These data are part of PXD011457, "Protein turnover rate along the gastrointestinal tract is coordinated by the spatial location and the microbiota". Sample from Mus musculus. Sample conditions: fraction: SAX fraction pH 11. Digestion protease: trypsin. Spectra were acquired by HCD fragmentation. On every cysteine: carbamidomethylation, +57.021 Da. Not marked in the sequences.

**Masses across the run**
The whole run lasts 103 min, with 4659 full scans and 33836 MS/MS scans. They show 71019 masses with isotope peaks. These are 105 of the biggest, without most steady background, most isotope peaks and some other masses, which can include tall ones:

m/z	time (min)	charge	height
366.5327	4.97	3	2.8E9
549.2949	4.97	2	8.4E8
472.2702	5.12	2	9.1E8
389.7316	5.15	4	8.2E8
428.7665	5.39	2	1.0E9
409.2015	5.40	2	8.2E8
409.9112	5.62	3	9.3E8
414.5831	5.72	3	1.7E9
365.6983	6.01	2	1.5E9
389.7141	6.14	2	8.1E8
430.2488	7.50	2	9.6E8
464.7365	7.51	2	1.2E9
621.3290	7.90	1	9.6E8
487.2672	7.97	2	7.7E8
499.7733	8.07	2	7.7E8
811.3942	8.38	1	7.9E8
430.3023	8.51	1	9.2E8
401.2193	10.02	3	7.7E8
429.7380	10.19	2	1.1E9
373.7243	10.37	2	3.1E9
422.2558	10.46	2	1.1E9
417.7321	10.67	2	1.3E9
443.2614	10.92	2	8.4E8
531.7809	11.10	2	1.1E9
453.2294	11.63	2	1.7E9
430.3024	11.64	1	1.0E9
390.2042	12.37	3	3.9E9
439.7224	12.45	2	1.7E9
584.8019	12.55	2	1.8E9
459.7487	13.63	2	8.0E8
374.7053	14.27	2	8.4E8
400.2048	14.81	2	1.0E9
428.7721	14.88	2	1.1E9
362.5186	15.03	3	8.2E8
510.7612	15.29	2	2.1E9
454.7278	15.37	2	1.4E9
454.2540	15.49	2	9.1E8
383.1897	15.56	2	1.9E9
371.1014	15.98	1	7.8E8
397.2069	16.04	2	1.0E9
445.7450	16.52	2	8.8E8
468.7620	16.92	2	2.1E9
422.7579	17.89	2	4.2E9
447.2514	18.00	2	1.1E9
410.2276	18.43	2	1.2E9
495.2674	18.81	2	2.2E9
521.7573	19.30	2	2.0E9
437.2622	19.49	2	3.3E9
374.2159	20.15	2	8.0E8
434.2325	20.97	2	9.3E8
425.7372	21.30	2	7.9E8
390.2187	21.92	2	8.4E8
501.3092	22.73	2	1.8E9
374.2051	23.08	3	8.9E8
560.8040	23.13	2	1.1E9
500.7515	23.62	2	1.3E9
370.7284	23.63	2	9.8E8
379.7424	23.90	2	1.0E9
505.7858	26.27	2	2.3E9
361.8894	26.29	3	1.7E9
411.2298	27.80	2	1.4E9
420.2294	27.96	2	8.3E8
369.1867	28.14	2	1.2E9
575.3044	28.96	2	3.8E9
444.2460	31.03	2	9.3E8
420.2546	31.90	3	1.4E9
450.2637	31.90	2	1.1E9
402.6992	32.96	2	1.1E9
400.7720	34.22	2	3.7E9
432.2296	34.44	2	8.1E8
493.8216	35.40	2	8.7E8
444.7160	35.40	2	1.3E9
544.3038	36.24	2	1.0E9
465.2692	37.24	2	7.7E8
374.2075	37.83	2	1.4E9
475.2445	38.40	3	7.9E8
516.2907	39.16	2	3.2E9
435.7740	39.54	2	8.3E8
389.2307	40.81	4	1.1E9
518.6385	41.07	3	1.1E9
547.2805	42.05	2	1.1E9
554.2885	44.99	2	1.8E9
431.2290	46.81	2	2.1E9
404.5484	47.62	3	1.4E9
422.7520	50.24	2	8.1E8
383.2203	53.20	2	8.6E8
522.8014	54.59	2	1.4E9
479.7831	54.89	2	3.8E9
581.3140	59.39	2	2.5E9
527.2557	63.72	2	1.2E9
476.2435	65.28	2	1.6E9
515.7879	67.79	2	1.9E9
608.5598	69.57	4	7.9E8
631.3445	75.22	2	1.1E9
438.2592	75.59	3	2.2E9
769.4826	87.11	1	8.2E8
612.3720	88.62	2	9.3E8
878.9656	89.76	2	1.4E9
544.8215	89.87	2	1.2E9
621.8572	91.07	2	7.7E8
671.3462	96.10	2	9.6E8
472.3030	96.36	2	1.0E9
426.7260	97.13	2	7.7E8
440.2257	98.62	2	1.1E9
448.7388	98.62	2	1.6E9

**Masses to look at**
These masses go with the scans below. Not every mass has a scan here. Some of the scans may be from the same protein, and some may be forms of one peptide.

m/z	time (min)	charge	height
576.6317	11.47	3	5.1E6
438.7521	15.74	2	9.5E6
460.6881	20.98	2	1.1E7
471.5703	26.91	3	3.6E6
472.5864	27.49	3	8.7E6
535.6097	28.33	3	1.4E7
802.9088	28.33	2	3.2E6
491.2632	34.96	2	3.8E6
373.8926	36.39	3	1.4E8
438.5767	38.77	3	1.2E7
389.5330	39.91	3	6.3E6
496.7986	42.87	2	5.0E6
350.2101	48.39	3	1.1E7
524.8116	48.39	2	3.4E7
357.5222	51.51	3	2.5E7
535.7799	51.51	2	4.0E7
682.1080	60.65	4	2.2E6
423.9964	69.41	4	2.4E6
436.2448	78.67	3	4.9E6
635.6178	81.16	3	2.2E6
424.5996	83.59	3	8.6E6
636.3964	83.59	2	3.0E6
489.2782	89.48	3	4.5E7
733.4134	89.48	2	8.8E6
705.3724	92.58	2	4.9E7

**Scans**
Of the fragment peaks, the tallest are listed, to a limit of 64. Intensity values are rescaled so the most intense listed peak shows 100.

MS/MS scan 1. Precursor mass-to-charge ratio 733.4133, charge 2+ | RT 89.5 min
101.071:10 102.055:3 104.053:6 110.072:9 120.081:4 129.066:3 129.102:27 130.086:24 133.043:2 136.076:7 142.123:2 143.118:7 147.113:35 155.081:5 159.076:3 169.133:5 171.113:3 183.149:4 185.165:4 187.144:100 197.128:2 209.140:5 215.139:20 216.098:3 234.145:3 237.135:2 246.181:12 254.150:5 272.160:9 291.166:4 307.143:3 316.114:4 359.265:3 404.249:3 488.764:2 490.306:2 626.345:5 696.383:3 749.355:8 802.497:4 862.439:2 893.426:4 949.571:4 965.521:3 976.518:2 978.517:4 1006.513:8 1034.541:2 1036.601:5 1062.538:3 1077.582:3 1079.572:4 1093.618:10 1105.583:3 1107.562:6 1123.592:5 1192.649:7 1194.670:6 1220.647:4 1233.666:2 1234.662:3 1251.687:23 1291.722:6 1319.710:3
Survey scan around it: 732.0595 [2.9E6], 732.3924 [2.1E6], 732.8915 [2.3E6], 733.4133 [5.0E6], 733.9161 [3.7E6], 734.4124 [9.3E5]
Best candidate: TLGTGSFGRVMLVK
Posterior probability: 0.99
Runners-up: none
Peaks accounted for: y1 = 147.113, y2 = 246.181, y3 = 359.265, y4 = 490.306, y7 = 802.497, y8 = 949.571, y9 = 1036.601, y10 = 1093.618, y11 = 1194.670, y12 = 1251.687, y12++ = 626.345, b2 = 215.139, b3 = 272.160, b10 = 976.518, b10++ = 488.764, b11 = 1107.562, b12 = 1220.647, b13 = 1319.710, y1-H2O = 129.102, y1-NH3 = 130.086, y12-H2O = 1233.666, y12-NH3 = 1234.662, b2-H2O = 197.128, b3-H2O = 254.150, a2 = 187.144, a11 = 1079.572, a12 = 1192.649, a13 = 1291.722, int(LG-CO) = 143.118, int(GT) = 159.076, int(LG) = 171.113, int(GTG) = 216.098, immonium M = 104.053, immonium F = 120.081

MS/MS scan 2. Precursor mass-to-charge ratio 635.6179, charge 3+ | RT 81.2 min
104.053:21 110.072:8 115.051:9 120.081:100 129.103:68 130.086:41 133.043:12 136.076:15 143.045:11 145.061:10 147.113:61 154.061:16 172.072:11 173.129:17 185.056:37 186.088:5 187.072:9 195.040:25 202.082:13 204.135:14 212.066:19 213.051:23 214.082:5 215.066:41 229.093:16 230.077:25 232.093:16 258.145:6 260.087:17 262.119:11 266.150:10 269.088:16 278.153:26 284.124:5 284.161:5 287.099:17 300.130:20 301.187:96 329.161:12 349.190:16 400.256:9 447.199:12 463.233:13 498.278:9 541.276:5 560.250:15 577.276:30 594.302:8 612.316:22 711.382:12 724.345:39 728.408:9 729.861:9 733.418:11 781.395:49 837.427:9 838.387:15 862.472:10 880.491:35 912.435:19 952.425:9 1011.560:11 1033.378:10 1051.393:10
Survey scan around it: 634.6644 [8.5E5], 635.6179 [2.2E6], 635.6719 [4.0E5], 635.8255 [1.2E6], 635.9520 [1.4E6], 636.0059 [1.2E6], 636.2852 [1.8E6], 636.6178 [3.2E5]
Best candidate: DNGCFRSSGSLFNNAMK
Posterior probability: 0.99
Runners-up: none
Peaks accounted for: y1 = 147.113, y2 = 278.153, y3 = 349.190, y4 = 463.233, y5 = 577.276, y6 = 724.345, y7 = 837.427, y13++ = 729.861, y15++ = 838.387, b2 = 230.077, b3 = 287.099, y1-H2O = 129.103, y1-NH3 = 130.086, y5-NH3 = 560.250, b2-H2O = 212.066, b2-NH3 = 213.051, b3-H2O = 269.088, b10-NH3 = 1051.393, a2 = 202.082, int(SG) = 145.061, int(NG) = 172.072, int(NA) = 186.088, int(SSG-H2O) = 214.082, int(NN) = 229.093, int(SSG) = 232.093, int(GSL) = 258.145, int(FN) = 262.119, int(NNA) = 300.130, int(FNNA) = 447.199, immonium M = 104.053, immonium F = 120.081, immonium C(cam) = 133.043
Further peaks fit a co-eluting peptide: NQRVPADMIFLRTSEK/3 at m/z 635.67, with b4 = 498.278, y6 = 733.418, b7 = 781.395, y7 = 880.491, b8 = 912.435

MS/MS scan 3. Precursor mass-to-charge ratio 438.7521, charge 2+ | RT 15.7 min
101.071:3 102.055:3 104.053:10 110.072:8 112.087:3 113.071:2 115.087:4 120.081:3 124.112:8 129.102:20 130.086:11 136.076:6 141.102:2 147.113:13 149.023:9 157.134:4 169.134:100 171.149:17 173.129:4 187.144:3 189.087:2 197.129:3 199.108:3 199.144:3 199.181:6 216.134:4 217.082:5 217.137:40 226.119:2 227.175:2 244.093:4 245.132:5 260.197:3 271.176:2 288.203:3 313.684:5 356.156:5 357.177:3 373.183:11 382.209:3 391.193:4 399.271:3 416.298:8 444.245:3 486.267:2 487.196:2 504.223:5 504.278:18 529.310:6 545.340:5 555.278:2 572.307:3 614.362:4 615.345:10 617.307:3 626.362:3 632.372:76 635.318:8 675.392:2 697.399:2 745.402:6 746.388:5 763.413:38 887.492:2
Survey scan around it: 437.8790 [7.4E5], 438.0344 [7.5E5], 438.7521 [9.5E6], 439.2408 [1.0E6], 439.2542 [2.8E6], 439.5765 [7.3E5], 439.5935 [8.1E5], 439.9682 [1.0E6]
Best candidate: LMSERIK
Posterior probability: 0.99
Runners-up: none
Peaks accounted for: y1 = 147.113, y2 = 260.197, y3 = 416.298, y4 = 545.340, y5 = 632.372, y6 = 763.413, y6++ = 382.209, b2 = 245.132, b5 = 617.307, y1-H2O = 129.102, y1-NH3 = 130.086, y3-NH3 = 399.271, y5-H2O = 614.362, y5-NH3 = 615.345, y6-H2O = 745.402, y6-NH3 = 746.388, a2 = 217.137, int(SE-CO) = 189.087, int(SE) = 217.082, int(SER) = 373.183, int(SERI) = 486.267, int(MSER) = 504.223, immonium E = 102.055, immonium M = 104.053, immonium R-NH3 = 112.087

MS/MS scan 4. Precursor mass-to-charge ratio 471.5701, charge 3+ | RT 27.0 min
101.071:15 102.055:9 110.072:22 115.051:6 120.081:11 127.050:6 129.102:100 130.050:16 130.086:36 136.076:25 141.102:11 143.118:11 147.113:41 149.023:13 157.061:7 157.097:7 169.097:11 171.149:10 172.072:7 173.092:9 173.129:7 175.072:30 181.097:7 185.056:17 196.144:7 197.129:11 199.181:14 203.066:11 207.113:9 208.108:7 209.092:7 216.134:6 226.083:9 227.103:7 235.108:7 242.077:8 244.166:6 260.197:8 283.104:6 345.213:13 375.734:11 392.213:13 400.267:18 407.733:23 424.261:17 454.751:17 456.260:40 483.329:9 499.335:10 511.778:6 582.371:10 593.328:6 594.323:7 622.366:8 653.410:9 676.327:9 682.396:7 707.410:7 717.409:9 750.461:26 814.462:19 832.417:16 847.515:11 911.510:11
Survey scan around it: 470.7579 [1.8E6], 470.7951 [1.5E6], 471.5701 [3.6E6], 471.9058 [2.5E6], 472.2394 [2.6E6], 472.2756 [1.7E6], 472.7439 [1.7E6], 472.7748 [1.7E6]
Best candidate: DSGNQPPAM(+15.99)VPRK
Posterior probability: 0.99
Runners-up: none
Peaks accounted for: y1 = 147.113, y3 = 400.267, y4 = 499.335, y6 = 717.409, y7 = 814.462, y7++ = 407.733, y8 = 911.510, y8++ = 456.260, b2 = 203.066, y1-H2O = 129.102, y1-NH3 = 130.086, y5-CH4SO = 582.371, y6-CH4SO = 653.410, y7-CH4SO = 750.461, y7-CH4SO++ = 375.734, y8-CH4SO = 847.515, y8-CH4SO++ = 424.261, y9-NH3++ = 511.778, b2-H2O = 185.056, b3-H2O = 242.077, a2 = 175.072, immonium Q = 101.071

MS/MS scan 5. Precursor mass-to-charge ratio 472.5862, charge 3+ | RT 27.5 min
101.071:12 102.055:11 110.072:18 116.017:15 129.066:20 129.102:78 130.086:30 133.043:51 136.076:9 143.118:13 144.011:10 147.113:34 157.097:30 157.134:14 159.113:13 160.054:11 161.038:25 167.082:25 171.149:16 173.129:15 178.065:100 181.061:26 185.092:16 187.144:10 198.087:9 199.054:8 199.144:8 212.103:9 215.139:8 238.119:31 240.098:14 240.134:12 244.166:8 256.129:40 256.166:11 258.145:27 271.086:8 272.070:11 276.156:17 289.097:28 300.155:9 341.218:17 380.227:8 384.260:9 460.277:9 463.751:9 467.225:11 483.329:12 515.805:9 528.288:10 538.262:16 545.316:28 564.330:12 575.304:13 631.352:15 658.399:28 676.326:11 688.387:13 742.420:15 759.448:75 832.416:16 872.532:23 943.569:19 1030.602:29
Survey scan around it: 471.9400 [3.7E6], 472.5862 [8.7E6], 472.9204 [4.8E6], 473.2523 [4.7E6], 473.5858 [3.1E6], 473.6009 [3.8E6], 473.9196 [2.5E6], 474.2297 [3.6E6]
Best candidate: CQPSAITLNRQK
Posterior probability: 0.99
Runners-up: none
Peaks accounted for: y1 = 147.113, y4 = 545.316, y5 = 658.399, y6 = 759.448, y6++ = 380.227, y7 = 872.532, y8 = 943.569, y9 = 1030.602, y9++ = 515.805, y10++ = 564.330, b2 = 289.097, y1-H2O = 129.102, y1-NH3 = 130.086, y2-NH3 = 258.145, y4-NH3 = 528.288, y6-NH3 = 742.420, b2-H2O = 271.086, b2-NH3 = 272.070, a1 = 133.043, int(PSA-H2O) = 238.119, int(PSA) = 256.129, immonium Q = 101.071

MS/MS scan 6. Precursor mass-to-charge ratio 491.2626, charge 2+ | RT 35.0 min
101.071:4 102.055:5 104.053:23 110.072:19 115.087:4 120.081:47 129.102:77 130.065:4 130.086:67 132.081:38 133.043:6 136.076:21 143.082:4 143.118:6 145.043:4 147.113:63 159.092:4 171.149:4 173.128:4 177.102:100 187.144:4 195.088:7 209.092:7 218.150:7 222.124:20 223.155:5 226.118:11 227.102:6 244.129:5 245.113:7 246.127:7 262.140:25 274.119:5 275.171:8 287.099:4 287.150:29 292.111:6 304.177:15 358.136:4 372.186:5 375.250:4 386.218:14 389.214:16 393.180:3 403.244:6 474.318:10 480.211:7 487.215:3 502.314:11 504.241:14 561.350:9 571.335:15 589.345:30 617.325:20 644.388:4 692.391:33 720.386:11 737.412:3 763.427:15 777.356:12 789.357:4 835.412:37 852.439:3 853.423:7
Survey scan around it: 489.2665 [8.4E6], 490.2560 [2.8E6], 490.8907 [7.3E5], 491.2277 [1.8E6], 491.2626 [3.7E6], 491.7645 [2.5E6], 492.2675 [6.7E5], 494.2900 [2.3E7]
Best candidate: FRVVSMDK
Posterior probability: 0.99
Runners-up: none
Peaks accounted for: y1 = 147.113, y2 = 262.140, y3 = 393.180, y4 = 480.211, b2 = 304.177, b3 = 403.244, b4 = 502.314, b5 = 589.345, b6 = 720.386, b7 = 835.412, y1-H2O = 129.102, y1-NH3 = 130.086, y2-H2O = 244.129, y2-NH3 = 245.113, b2-NH3 = 287.150, b3-NH3 = 386.218, b5-H2O = 571.335, a3 = 375.250, a4 = 474.318, a5 = 561.350, a6 = 692.391, immonium M = 104.053, immonium F = 120.081

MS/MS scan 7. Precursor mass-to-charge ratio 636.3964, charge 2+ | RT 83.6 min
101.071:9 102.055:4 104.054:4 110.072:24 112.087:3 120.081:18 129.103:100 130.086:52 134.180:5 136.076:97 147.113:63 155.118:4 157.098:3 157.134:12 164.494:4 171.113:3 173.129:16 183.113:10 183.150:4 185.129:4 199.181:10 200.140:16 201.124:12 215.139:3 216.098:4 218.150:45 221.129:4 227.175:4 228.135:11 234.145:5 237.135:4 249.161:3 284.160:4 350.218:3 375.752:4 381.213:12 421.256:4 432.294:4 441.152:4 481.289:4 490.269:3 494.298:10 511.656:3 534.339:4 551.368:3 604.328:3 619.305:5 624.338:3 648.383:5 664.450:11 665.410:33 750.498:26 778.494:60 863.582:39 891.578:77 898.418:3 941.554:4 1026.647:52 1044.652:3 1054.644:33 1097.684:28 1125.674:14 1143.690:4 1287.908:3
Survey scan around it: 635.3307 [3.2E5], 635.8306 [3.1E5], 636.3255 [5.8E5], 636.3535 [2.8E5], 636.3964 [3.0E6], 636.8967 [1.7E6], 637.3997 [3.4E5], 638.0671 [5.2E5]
Best candidate: LNPRLAILYAK
Posterior probability: 0.99
Runners-up: none
Peaks accounted for: y1 = 147.113, y2 = 218.150, y3 = 381.213, y4 = 494.298, y9 = 1044.652, b2 = 228.135, b4 = 481.289, b6 = 665.410, b7 = 778.494, b8 = 891.578, b9 = 1054.644, b10 = 1125.674, y1-H2O = 129.103, y1-NH3 = 130.086, y2-NH3 = 201.124, b6-NH3 = 648.383, a2 = 200.140, a7 = 750.498, a8 = 863.582, a9 = 1026.647, a10 = 1097.684, int(LA-CO) = 157.134, int(LA) = 185.129, int(IL-CO) = 199.181, int(IL) = 227.175, int(PRLAI) = 551.368, int(PRLAIL) = 664.450, immonium R-NH3 = 112.087, immonium Y = 136.076

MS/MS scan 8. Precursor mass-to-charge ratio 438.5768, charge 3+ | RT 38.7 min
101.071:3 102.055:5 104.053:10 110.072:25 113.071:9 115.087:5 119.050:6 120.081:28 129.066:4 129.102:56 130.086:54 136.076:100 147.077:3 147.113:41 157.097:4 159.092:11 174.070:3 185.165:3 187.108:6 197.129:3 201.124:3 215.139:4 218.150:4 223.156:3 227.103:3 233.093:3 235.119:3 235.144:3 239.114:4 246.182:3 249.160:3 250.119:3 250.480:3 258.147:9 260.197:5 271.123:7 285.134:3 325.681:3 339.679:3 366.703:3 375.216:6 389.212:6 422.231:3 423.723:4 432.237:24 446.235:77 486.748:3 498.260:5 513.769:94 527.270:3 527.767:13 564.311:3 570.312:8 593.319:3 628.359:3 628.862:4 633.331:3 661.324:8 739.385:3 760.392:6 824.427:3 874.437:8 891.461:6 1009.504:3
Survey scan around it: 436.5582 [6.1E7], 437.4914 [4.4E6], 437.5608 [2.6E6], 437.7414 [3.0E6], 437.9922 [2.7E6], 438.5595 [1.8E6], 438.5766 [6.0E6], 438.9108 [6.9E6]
Best candidate: MRARYVNYIK
Posterior probability: 0.99
Runners-up: none
Peaks accounted for: y1 = 147.113, y2 = 260.197, b4++ = 258.147, b5++ = 339.679, b6++ = 389.212, b7 = 891.461, b7++ = 446.235, b8++ = 527.767, y1-H2O = 129.102, y1-NH3 = 130.086, b2-NH3 = 271.123, b4-NH3 = 498.260, b5-NH3 = 661.324, b6-NH3 = 760.392, b7-NH3 = 874.437, immonium M = 104.053, immonium Y = 136.076

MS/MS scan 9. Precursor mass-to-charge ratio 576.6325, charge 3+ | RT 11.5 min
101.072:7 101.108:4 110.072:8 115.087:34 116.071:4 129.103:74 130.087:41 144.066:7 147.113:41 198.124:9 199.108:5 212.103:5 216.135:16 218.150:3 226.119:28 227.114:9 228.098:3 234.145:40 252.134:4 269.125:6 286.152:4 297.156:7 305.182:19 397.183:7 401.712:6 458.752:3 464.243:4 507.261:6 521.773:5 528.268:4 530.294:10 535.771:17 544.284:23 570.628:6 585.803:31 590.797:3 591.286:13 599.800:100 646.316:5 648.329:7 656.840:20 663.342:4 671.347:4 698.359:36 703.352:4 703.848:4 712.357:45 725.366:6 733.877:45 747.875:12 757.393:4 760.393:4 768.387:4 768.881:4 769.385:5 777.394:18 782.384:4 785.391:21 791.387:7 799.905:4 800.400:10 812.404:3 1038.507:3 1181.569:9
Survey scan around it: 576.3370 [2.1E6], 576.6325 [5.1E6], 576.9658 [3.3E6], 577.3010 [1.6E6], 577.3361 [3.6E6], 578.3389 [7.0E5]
Best candidate: (+42.01)-TSRSTARPNGQPQASK
Posterior probability: 0.99
Runners-up: none
Peaks accounted for: y1 = 147.113, y2 = 234.145, y3 = 305.182, y5 = 530.294, y13++ = 671.347, b1 = 144.066, b6 = 646.316, b7++ = 401.712, b9++ = 507.261, b10++ = 535.771, b11++ = 599.800, b12++ = 648.329, b13++ = 712.357, b14++ = 747.875, b15++ = 791.387, y1-H2O = 129.103, y1-NH3 = 130.087, y2-H2O = 216.135, b7-NH3 = 785.391, b11-NH3 = 1181.569, b11-H2O++ = 590.797, b11-NH3++ = 591.286, b13-H2O++ = 703.352, b13-NH3++ = 703.848, b15-H2O++ = 782.384, a1 = 116.071, precursor-H2O+++ = 570.628, int(QP-CO) = 198.124, int(PN) = 212.103, int(QP) = 226.119, int(PNG) = 269.125, int(PQA) = 297.156, int(PNGQ) = 397.183, immonium Q = 101.072, immonium K = 101.108

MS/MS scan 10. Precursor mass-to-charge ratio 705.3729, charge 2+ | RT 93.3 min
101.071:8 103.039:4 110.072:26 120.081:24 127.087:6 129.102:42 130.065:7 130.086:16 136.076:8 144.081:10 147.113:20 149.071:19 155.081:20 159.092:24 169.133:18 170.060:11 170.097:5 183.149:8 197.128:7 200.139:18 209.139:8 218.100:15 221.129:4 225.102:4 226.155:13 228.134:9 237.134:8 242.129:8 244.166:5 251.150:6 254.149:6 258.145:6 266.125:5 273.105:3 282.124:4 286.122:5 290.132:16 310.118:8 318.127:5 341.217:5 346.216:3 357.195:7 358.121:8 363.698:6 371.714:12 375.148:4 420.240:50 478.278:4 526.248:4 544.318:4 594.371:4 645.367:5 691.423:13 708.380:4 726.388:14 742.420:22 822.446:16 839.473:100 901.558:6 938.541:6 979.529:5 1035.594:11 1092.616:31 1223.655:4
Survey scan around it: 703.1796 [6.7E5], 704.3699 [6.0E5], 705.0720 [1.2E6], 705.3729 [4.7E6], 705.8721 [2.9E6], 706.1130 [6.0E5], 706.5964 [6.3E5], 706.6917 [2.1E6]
Best candidate: WMGPVPPTANARL
Posterior probability: 0.99
Runners-up: none
Peaks accounted for: y5 = 544.318, y6 = 645.367, y7 = 742.420, y7++ = 371.714, y8 = 839.473, y8++ = 420.240, y9 = 938.541, y10 = 1035.594, y11 = 1092.616, y12 = 1223.655, b2 = 318.127, b3 = 375.148, y8-NH3 = 822.446, a2 = 290.132, int(GPV) = 254.149, int(MGP) = 286.122, immonium W = 159.092

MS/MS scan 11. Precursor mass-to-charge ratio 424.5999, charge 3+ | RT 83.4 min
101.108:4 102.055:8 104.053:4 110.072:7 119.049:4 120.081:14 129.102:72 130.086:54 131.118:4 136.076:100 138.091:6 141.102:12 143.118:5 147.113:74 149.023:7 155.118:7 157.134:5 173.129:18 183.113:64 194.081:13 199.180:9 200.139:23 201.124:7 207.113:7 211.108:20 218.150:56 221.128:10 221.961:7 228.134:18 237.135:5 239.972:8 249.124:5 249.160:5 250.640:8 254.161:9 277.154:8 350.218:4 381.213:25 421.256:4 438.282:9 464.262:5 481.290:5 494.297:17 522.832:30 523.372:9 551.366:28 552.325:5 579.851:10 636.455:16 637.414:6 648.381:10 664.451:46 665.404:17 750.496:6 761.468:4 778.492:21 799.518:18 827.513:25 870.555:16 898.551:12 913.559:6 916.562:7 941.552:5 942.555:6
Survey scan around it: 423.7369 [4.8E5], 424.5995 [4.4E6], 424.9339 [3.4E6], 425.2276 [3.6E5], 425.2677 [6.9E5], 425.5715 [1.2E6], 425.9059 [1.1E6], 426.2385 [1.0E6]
The same neutral mass as scan 7, in a different charge state and at about the same time. Shared peaks include scan 7's b2, b4, b6, b7, y1, y2, y3 and y4.
Best candidate: LNPRLAILYAK
Posterior probability: 0.99
Runners-up: none
Peaks accounted for: y1 = 147.113, y2 = 218.150, y3 = 381.213, y4 = 494.297, y9++ = 522.832, y10++ = 579.851, b2 = 228.134, b4 = 481.290, b6 = 665.404, b7 = 778.492, y1-H2O = 129.102, y1-NH3 = 130.086, y2-NH3 = 201.124, b2-NH3 = 211.108, b4-NH3 = 464.262, b6-NH3 = 648.381, b7-NH3 = 761.468, a2 = 200.139, a6 = 637.414, a7 = 750.496, int(LY-CO) = 249.160, int(PR) = 254.161, int(LY) = 277.154, int(PRLA) = 438.282, int(PRLAI) = 551.366, int(PRLAIL) = 664.451, immonium K = 101.108, immonium Y = 136.076

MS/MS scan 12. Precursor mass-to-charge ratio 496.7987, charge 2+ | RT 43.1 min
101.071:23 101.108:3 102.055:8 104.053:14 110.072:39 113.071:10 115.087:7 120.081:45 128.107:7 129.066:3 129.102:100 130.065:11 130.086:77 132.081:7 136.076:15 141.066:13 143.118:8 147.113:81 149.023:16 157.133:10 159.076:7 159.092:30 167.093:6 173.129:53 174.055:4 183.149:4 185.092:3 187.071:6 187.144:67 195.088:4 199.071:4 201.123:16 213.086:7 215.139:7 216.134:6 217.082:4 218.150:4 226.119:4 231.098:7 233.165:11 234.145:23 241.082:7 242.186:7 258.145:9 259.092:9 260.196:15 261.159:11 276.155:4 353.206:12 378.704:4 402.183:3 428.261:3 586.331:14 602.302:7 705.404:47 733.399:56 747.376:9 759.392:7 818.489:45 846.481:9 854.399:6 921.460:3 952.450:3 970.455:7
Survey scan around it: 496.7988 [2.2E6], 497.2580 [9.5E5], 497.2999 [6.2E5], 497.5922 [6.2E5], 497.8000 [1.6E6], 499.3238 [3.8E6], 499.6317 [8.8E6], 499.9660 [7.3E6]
Best candidate: TGIRTGFLK
Posterior probability: 0.98
Runners-up: none
Peaks accounted for: y1 = 147.113, y2 = 260.196, b2 = 159.076, b4 = 428.261, b6 = 586.331, b7 = 733.399, b8 = 846.481, y1-H2O = 129.102, y1-NH3 = 130.086, y2-H2O = 242.186, b2-H2O = 141.066, a7 = 705.404, a8 = 818.489, immonium K = 101.108, immonium F = 120.081

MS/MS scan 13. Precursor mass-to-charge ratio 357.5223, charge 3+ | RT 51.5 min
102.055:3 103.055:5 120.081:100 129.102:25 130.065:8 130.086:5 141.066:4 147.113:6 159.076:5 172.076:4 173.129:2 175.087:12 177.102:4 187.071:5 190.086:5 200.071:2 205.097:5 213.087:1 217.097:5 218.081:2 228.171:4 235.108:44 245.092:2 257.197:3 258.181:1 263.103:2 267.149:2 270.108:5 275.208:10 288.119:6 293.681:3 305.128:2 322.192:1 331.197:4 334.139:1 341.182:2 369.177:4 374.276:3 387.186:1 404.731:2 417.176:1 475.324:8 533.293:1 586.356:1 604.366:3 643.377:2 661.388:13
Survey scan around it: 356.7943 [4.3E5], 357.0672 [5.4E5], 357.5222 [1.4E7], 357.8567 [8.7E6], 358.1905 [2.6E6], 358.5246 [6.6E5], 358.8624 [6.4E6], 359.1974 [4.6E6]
Best candidate: DFFGETVKK
Posterior probability: 0.99
Runners-up: none
Peaks accounted for: y1 = 147.113, y2 = 275.208, y3 = 374.276, y4 = 475.324, y5 = 604.366, y6 = 661.388, y6++ = 331.197, y7++ = 404.731, b2 = 263.103, y1-H2O = 129.102, y1-NH3 = 130.086, y2-H2O = 257.197, y2-NH3 = 258.181, y5-H2O = 586.356, y5-H2O++ = 293.681, y6-H2O = 643.377, y6-H2O++ = 322.192, b2-H2O = 245.092, a2 = 235.108, int(GE-CO) = 159.076, int(FG-CO) = 177.102, int(GE) = 187.071, int(FG) = 205.097, int(VK) = 228.171, int(GET-H2O) = 270.108, int(GET) = 288.119, int(FGE) = 334.139, int(GETV) = 387.186, immonium E = 102.055, immonium F = 120.081

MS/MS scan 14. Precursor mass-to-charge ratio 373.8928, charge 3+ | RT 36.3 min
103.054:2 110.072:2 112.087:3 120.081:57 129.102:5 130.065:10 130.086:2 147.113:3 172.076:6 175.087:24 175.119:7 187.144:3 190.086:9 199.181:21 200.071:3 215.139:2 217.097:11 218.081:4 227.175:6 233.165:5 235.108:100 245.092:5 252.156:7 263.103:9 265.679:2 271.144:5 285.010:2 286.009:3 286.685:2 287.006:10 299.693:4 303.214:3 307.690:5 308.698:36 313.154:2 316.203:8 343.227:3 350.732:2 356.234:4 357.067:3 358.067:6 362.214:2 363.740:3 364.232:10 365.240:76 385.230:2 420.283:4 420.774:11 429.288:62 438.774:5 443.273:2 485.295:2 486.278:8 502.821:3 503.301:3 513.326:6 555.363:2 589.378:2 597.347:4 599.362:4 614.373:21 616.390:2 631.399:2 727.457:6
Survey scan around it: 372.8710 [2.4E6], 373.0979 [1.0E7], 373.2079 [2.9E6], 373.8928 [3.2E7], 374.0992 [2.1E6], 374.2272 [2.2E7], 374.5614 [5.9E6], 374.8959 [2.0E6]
Best candidate: DFLLTARRK
Posterior probability: 0.99
Runners-up: none
Peaks accounted for: y1 = 147.113, y2 = 303.214, y4++ = 265.679, y5 = 631.399, y5++ = 316.203, y7++ = 429.288, y8++ = 502.821, b2 = 263.103, y1-H2O = 129.102, y1-NH3 = 130.086, y4-NH3 = 513.326, y5-NH3 = 614.373, y5-NH3++ = 307.690, y6-NH3 = 727.457, y6-H2O++ = 363.740, y6-NH3++ = 364.232, y7-H2O++ = 420.283, y7-NH3++ = 420.774, b2-H2O = 245.092, a2 = 235.108, int(LT-CO) = 187.144, int(LL-CO) = 199.181, int(LT) = 215.139, int(LL) = 227.175, int(TARR) = 485.295, immonium R-NH3 = 112.087, immonium F = 120.081

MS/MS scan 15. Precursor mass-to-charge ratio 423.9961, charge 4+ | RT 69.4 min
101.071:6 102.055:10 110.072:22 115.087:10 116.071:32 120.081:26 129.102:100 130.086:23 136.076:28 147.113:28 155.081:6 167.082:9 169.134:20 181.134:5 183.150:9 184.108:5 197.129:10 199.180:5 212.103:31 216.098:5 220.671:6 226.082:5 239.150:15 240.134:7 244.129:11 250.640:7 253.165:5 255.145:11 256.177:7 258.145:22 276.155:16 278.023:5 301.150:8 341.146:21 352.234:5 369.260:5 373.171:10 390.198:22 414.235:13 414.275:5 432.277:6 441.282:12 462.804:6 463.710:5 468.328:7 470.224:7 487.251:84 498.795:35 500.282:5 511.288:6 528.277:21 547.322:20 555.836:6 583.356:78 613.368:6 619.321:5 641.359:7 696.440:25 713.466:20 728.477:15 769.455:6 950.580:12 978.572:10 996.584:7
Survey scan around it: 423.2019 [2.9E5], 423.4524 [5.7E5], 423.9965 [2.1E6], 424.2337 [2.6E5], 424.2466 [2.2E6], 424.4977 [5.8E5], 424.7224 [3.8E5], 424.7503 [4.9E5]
Best candidate: VRLVDIKGDPIPNEK
Posterior probability: 0.99
Runners-up: none
Peaks accounted for: y1 = 147.113, y2 = 276.155, y3 = 390.198, y4 = 487.251, y4++ = 244.129, b2 = 256.177, b3 = 369.260, b4 = 468.328, b5 = 583.356, b6 = 696.440, b8++ = 441.282, b9 = 996.584, b9++ = 498.795, b10++ = 547.322, y1-H2O = 129.102, y1-NH3 = 130.086, y2-H2O = 258.145, y3-NH3 = 373.171, y4-NH3 = 470.224, b2-NH3 = 239.150, b2-NH3++ = 120.081, b3-NH3 = 352.234, b8-H2O++ = 432.277, b9-H2O = 978.572, int(PN-CO) = 184.108, int(PN) = 212.103, int(KGD) = 301.150, int(PNE) = 341.146, int(DIKG) = 414.235, immonium E = 102.055

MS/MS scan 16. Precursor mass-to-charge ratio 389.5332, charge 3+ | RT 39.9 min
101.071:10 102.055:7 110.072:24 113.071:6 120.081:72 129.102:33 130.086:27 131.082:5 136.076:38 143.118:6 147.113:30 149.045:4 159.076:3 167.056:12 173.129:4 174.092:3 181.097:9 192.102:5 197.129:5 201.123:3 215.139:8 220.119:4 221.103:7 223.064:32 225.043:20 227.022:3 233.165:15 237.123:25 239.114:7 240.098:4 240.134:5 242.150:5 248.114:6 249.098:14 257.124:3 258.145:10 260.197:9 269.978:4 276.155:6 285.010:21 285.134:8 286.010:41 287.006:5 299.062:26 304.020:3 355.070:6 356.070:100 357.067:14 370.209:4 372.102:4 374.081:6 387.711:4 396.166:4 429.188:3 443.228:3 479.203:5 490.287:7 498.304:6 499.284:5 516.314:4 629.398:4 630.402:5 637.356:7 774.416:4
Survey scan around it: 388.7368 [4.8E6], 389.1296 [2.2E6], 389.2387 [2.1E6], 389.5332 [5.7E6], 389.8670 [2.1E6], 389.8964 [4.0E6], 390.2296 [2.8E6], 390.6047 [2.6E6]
Best candidate: TYQHFTLEK
Posterior probability: 0.99
Runners-up: none
Peaks accounted for: y1 = 147.113, y2 = 276.155, y4 = 490.287, y5 = 637.356, y6 = 774.416, y6++ = 387.711, y1-H2O = 129.102, y1-NH3 = 130.086, y2-H2O = 258.145, y7-NH3++ = 443.228, a2 = 237.123, int(YQH) = 429.188, immonium Q = 101.071, immonium E = 102.055, immonium H = 110.072, immonium F = 120.081, immonium Y = 136.076

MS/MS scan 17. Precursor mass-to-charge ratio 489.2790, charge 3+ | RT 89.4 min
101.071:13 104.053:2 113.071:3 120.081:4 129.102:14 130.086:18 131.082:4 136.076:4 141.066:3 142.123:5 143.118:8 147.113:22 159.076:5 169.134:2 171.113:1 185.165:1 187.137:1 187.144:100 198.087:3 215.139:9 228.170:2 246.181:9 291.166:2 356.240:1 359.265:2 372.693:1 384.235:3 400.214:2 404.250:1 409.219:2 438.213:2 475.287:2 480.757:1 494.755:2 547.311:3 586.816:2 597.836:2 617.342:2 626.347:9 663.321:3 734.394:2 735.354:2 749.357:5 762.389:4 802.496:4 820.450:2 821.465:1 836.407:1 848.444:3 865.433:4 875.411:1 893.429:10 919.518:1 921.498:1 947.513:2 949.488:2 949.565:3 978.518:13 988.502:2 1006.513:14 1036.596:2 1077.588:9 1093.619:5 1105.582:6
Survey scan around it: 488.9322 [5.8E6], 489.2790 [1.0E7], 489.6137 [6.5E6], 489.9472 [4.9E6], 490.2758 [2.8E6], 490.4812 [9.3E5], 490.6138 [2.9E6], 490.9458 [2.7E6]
Same neutral mass as scan 1, at another charge and at about the same time. Recurring here: that scan's y1, y2, y3, y7, y8, y9, y10 and y12++.
Best candidate: TLGTGSFGRVMLVK
Posterior probability: 0.99
Runners-up: none
Peaks accounted for: y1 = 147.113, y2 = 246.181, y3 = 359.265, y7 = 802.496, y8 = 949.565, y8++ = 475.287, y9 = 1036.596, y10 = 1093.619, y10++ = 547.311, y11++ = 597.836, y12++ = 626.347, b2 = 215.139, y1-H2O = 129.102, y1-NH3 = 130.086, y2-H2O = 228.170, y12-H2O++ = 617.342, a2 = 187.144, int(GT-CO) = 131.082, int(GT-H2O) = 141.066, int(LG-CO) = 143.118, int(GT) = 159.076, int(LG) = 171.113, immonium M = 104.053, immonium F = 120.081
Further peaks fit a co-eluting peptide: RNLYSDLQALGSK/3 at m/z 488.93, with y3 = 291.166, b3 = 384.235, y4 = 404.250, b6 = 749.357

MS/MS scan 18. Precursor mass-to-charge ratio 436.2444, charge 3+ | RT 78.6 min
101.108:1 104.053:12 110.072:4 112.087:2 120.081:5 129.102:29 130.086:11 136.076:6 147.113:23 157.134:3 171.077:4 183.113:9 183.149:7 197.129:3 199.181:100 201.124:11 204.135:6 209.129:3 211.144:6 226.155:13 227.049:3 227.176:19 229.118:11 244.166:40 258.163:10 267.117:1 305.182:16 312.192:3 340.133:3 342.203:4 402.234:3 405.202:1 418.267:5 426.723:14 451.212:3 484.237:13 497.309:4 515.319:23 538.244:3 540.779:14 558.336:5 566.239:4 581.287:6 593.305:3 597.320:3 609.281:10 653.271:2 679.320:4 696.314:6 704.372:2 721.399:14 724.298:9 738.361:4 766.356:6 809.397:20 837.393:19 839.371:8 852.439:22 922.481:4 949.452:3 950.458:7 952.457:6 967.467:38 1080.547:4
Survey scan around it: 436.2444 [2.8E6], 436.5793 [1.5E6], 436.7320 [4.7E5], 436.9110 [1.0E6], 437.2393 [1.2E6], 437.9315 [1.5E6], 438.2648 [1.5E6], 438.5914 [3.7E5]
Best candidate: LLLDMYRSAPK
Posterior probability: 0.99
Runners-up: none
Peaks accounted for: y1 = 147.113, y2 = 244.166, y4 = 402.234, y5 = 558.336, y6 = 721.399, y7 = 852.439, y7++ = 426.723, y8 = 967.467, y8++ = 484.237, y9 = 1080.547, y9++ = 540.779, y10++ = 597.320, b2 = 227.176, y1-H2O = 129.102, y1-NH3 = 130.086, y2-H2O = 226.155, y6-NH3 = 704.372, y8-H2O = 949.452, a2 = 199.181, int(LD-CO) = 201.124, int(LD) = 229.118, int(LLD) = 342.203, int(MYR) = 451.212, int(MYRS) = 538.244, int(DMYR) = 566.239, immonium K = 101.108, immonium M = 104.053, immonium R-NH3 = 112.087, immonium Y = 136.076

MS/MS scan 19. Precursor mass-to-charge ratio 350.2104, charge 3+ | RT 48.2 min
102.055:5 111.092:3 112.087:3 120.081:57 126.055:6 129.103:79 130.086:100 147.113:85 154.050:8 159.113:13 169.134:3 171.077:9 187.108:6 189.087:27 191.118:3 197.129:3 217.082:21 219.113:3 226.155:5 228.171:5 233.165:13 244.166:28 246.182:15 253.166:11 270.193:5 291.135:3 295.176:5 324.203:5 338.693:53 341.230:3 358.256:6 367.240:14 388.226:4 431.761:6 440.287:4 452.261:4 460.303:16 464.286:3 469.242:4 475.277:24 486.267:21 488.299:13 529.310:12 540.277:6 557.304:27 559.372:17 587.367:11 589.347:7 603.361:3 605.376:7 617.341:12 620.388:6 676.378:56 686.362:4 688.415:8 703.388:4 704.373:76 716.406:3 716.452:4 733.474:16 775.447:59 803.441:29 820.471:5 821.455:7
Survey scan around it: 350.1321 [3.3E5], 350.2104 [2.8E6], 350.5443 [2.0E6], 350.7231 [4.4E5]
Best candidate: VSELRAFVK
Posterior probability: 0.99
Runners-up: none
Peaks accounted for: y1 = 147.113, y2 = 246.182, y3++ = 197.129, y4 = 464.286, y5 = 620.388, y6 = 733.474, y6++ = 367.240, y7++ = 431.761, y8++ = 475.277, b2 = 187.108, b7 = 803.441, y1-H2O = 129.103, y1-NH3 = 130.086, y2-H2O = 228.171, y5-NH3 = 603.361, y6-NH3 = 716.452, a2 = 159.113, a7 = 775.447, int(LRA) = 341.230, int(SELR) = 486.267, int(LRAF) = 488.299, immonium E = 102.055, immonium R-NH3 = 112.087, immonium F = 120.081

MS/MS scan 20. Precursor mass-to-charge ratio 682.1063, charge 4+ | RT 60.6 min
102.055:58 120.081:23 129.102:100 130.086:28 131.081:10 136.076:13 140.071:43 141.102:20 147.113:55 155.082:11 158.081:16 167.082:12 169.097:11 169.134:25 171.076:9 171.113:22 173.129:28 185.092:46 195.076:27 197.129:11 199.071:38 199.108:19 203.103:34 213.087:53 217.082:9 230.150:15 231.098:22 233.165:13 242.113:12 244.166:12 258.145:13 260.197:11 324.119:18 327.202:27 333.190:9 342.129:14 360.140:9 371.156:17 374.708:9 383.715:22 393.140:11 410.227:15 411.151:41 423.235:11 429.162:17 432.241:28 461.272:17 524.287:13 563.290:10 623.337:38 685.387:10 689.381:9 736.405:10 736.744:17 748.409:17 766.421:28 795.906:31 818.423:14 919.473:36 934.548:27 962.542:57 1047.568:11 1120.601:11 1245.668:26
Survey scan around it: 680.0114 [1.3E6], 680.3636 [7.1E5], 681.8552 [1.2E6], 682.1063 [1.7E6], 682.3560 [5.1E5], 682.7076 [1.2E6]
Best candidate: ETESAPGSPRAVTPVPTKTEEVSNLK as its M+1 isotope
Posterior probability: 0.90
Runners-up: none
Peaks accounted for: y1 = 147.113, y2 = 260.197, y4 = 461.272, y6 = 689.381, y7 = 818.423, y8 = 919.473, y9 = 1047.568, y9++ = 524.287, y11 = 1245.668, y11++ = 623.337, y21+++ = 736.405, b2 = 231.098, b3 = 360.140, y1-H2O = 129.102, y1-NH3 = 130.086, b2-H2O = 213.087, b3-H2O = 342.129, b4-H2O = 429.162, a1 = 102.055, a2 = 203.103, int(PGS) = 242.113, int(PTK) = 327.202, y21+++ M+1 = 736.744

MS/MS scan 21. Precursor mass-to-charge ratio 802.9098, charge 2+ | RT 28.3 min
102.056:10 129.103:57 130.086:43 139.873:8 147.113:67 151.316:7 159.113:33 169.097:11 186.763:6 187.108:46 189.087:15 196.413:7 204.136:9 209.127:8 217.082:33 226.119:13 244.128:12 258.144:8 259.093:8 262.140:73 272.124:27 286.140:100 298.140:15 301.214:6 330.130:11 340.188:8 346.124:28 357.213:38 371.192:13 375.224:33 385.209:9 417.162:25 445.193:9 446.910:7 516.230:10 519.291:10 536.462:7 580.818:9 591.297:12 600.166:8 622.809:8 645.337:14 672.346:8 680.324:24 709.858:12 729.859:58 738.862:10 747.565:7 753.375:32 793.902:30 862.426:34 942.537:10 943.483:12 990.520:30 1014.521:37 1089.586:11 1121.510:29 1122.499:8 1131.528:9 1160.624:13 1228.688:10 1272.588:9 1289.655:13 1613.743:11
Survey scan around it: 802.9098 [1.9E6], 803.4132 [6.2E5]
Best candidate: VSEEAVKRDSELDK
Posterior probability: 0.99
Runners-up: none
Peaks accounted for: y1 = 147.113, y2 = 262.140, y3 = 375.224, y5 = 591.297, y7 = 862.426, y8 = 990.520, y9 = 1089.586, y10 = 1160.624, y10++ = 580.818, y11 = 1289.655, y11++ = 645.337, y12++ = 709.858, y13++ = 753.375, b2 = 187.108, b4 = 445.193, b5 = 516.230, b9 = 1014.521, b12++ = 672.346, b13++ = 729.859, y1-H2O = 129.103, y1-NH3 = 130.086, y2-H2O = 244.128, y3-H2O = 357.213, b2-H2O = 169.097, b3-H2O = 298.140, a2 = 159.113, precursor-H2O++ = 793.902, int(SE-CO) = 189.087, int(SE) = 217.082, int(EE) = 259.093, int(EEA) = 330.130, int(SEE) = 346.124, int(SEEA) = 417.162, immonium E = 102.056

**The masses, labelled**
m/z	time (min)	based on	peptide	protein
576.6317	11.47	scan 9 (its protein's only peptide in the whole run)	(+42.01)-TSRSTARPNGQPQASK	Rab5b (rests on one peptide)
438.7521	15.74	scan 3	LMSERIK	Rnf20 (or a close relative)
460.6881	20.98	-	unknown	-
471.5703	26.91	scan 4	DSGNQPPAM(+15.99)VPRK	Gstk1
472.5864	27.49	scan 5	CQPSAITLNRQK	Nploc4
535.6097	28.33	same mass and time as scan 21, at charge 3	VSEEAVKRDSELDK	Ppm1b
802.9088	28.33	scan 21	VSEEAVKRDSELDK	Ppm1b
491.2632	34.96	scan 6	FRVVSMDK	Mug1 (or a close relative)
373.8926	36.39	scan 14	DFLLTARRK	Rpl38
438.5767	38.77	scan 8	MRARYVNYIK	Emc7
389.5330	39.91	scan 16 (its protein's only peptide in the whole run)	TYQHFTLEK	Mgat4b (rests on one peptide)
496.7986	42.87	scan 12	TGIRTGFLK	Ppm1b
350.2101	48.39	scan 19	VSELRAFVK	St13
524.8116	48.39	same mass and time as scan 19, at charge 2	VSELRAFVK	St13
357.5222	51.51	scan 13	DFFGETVKK	Gstk1
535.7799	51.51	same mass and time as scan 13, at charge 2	DFFGETVKK	Gstk1
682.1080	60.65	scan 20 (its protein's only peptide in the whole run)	ETESAPGSPRAVTPVPTKTEEVSNLK as its M+1 isotope	Larp1 (rests on one peptide)
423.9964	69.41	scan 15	VRLVDIKGDPIPNEK	Mug1
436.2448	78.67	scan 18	LLLDMYRSAPK	Rnf20
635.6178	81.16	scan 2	DNGCFRSSGSLFNNAMK	Mug1
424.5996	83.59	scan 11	LNPRLAILYAK	St13
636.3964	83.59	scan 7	LNPRLAILYAK	St13
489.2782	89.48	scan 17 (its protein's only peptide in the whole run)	TLGTGSFGRVMLVK	Prkaca (or a close relative) (rests on one peptide)
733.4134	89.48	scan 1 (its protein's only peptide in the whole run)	TLGTGSFGRVMLVK	Prkaca (or a close relative) (rests on one peptide)
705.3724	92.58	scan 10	WMGPVPPTANARL	Gstk1

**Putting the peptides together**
- Scans 2, 6 and 15: 3 peptides of Murinoglobulin-1 (Mug1, P28665). These scans cover residues 146-153, 359-373 and 1078-1094 of its 1476 residues. 1 of the peptides could also come from a close relative.
- Scans 3 and 18: 2 peptides of E3 ubiquitin-protein ligase BRE1A (Rnf20, Q5DTM8). These scans cover residues 643-653 and 761-767 of its 973 residues. 1 of the peptides could also come from a close relative.
- Scans 4, 10 and 13: 3 peptides of Glutathione S-transferase kappa 1 (Gstk1, Q9DCM2). These scans cover residues 50-62, 86-94 and 214-226 of its 226 residues.
- Scans 7, 11 and 19: 2 peptides of Hsc70-interacting protein (St13, Q99L47). These scans cover residues 6-14 and 142-152 of its 371 residues.
- Scans 12 and 21: 2 peptides of Protein phosphatase 1B (Ppm1b, P36993). These scans cover residues 104-112 and 301-314 of its 390 residues.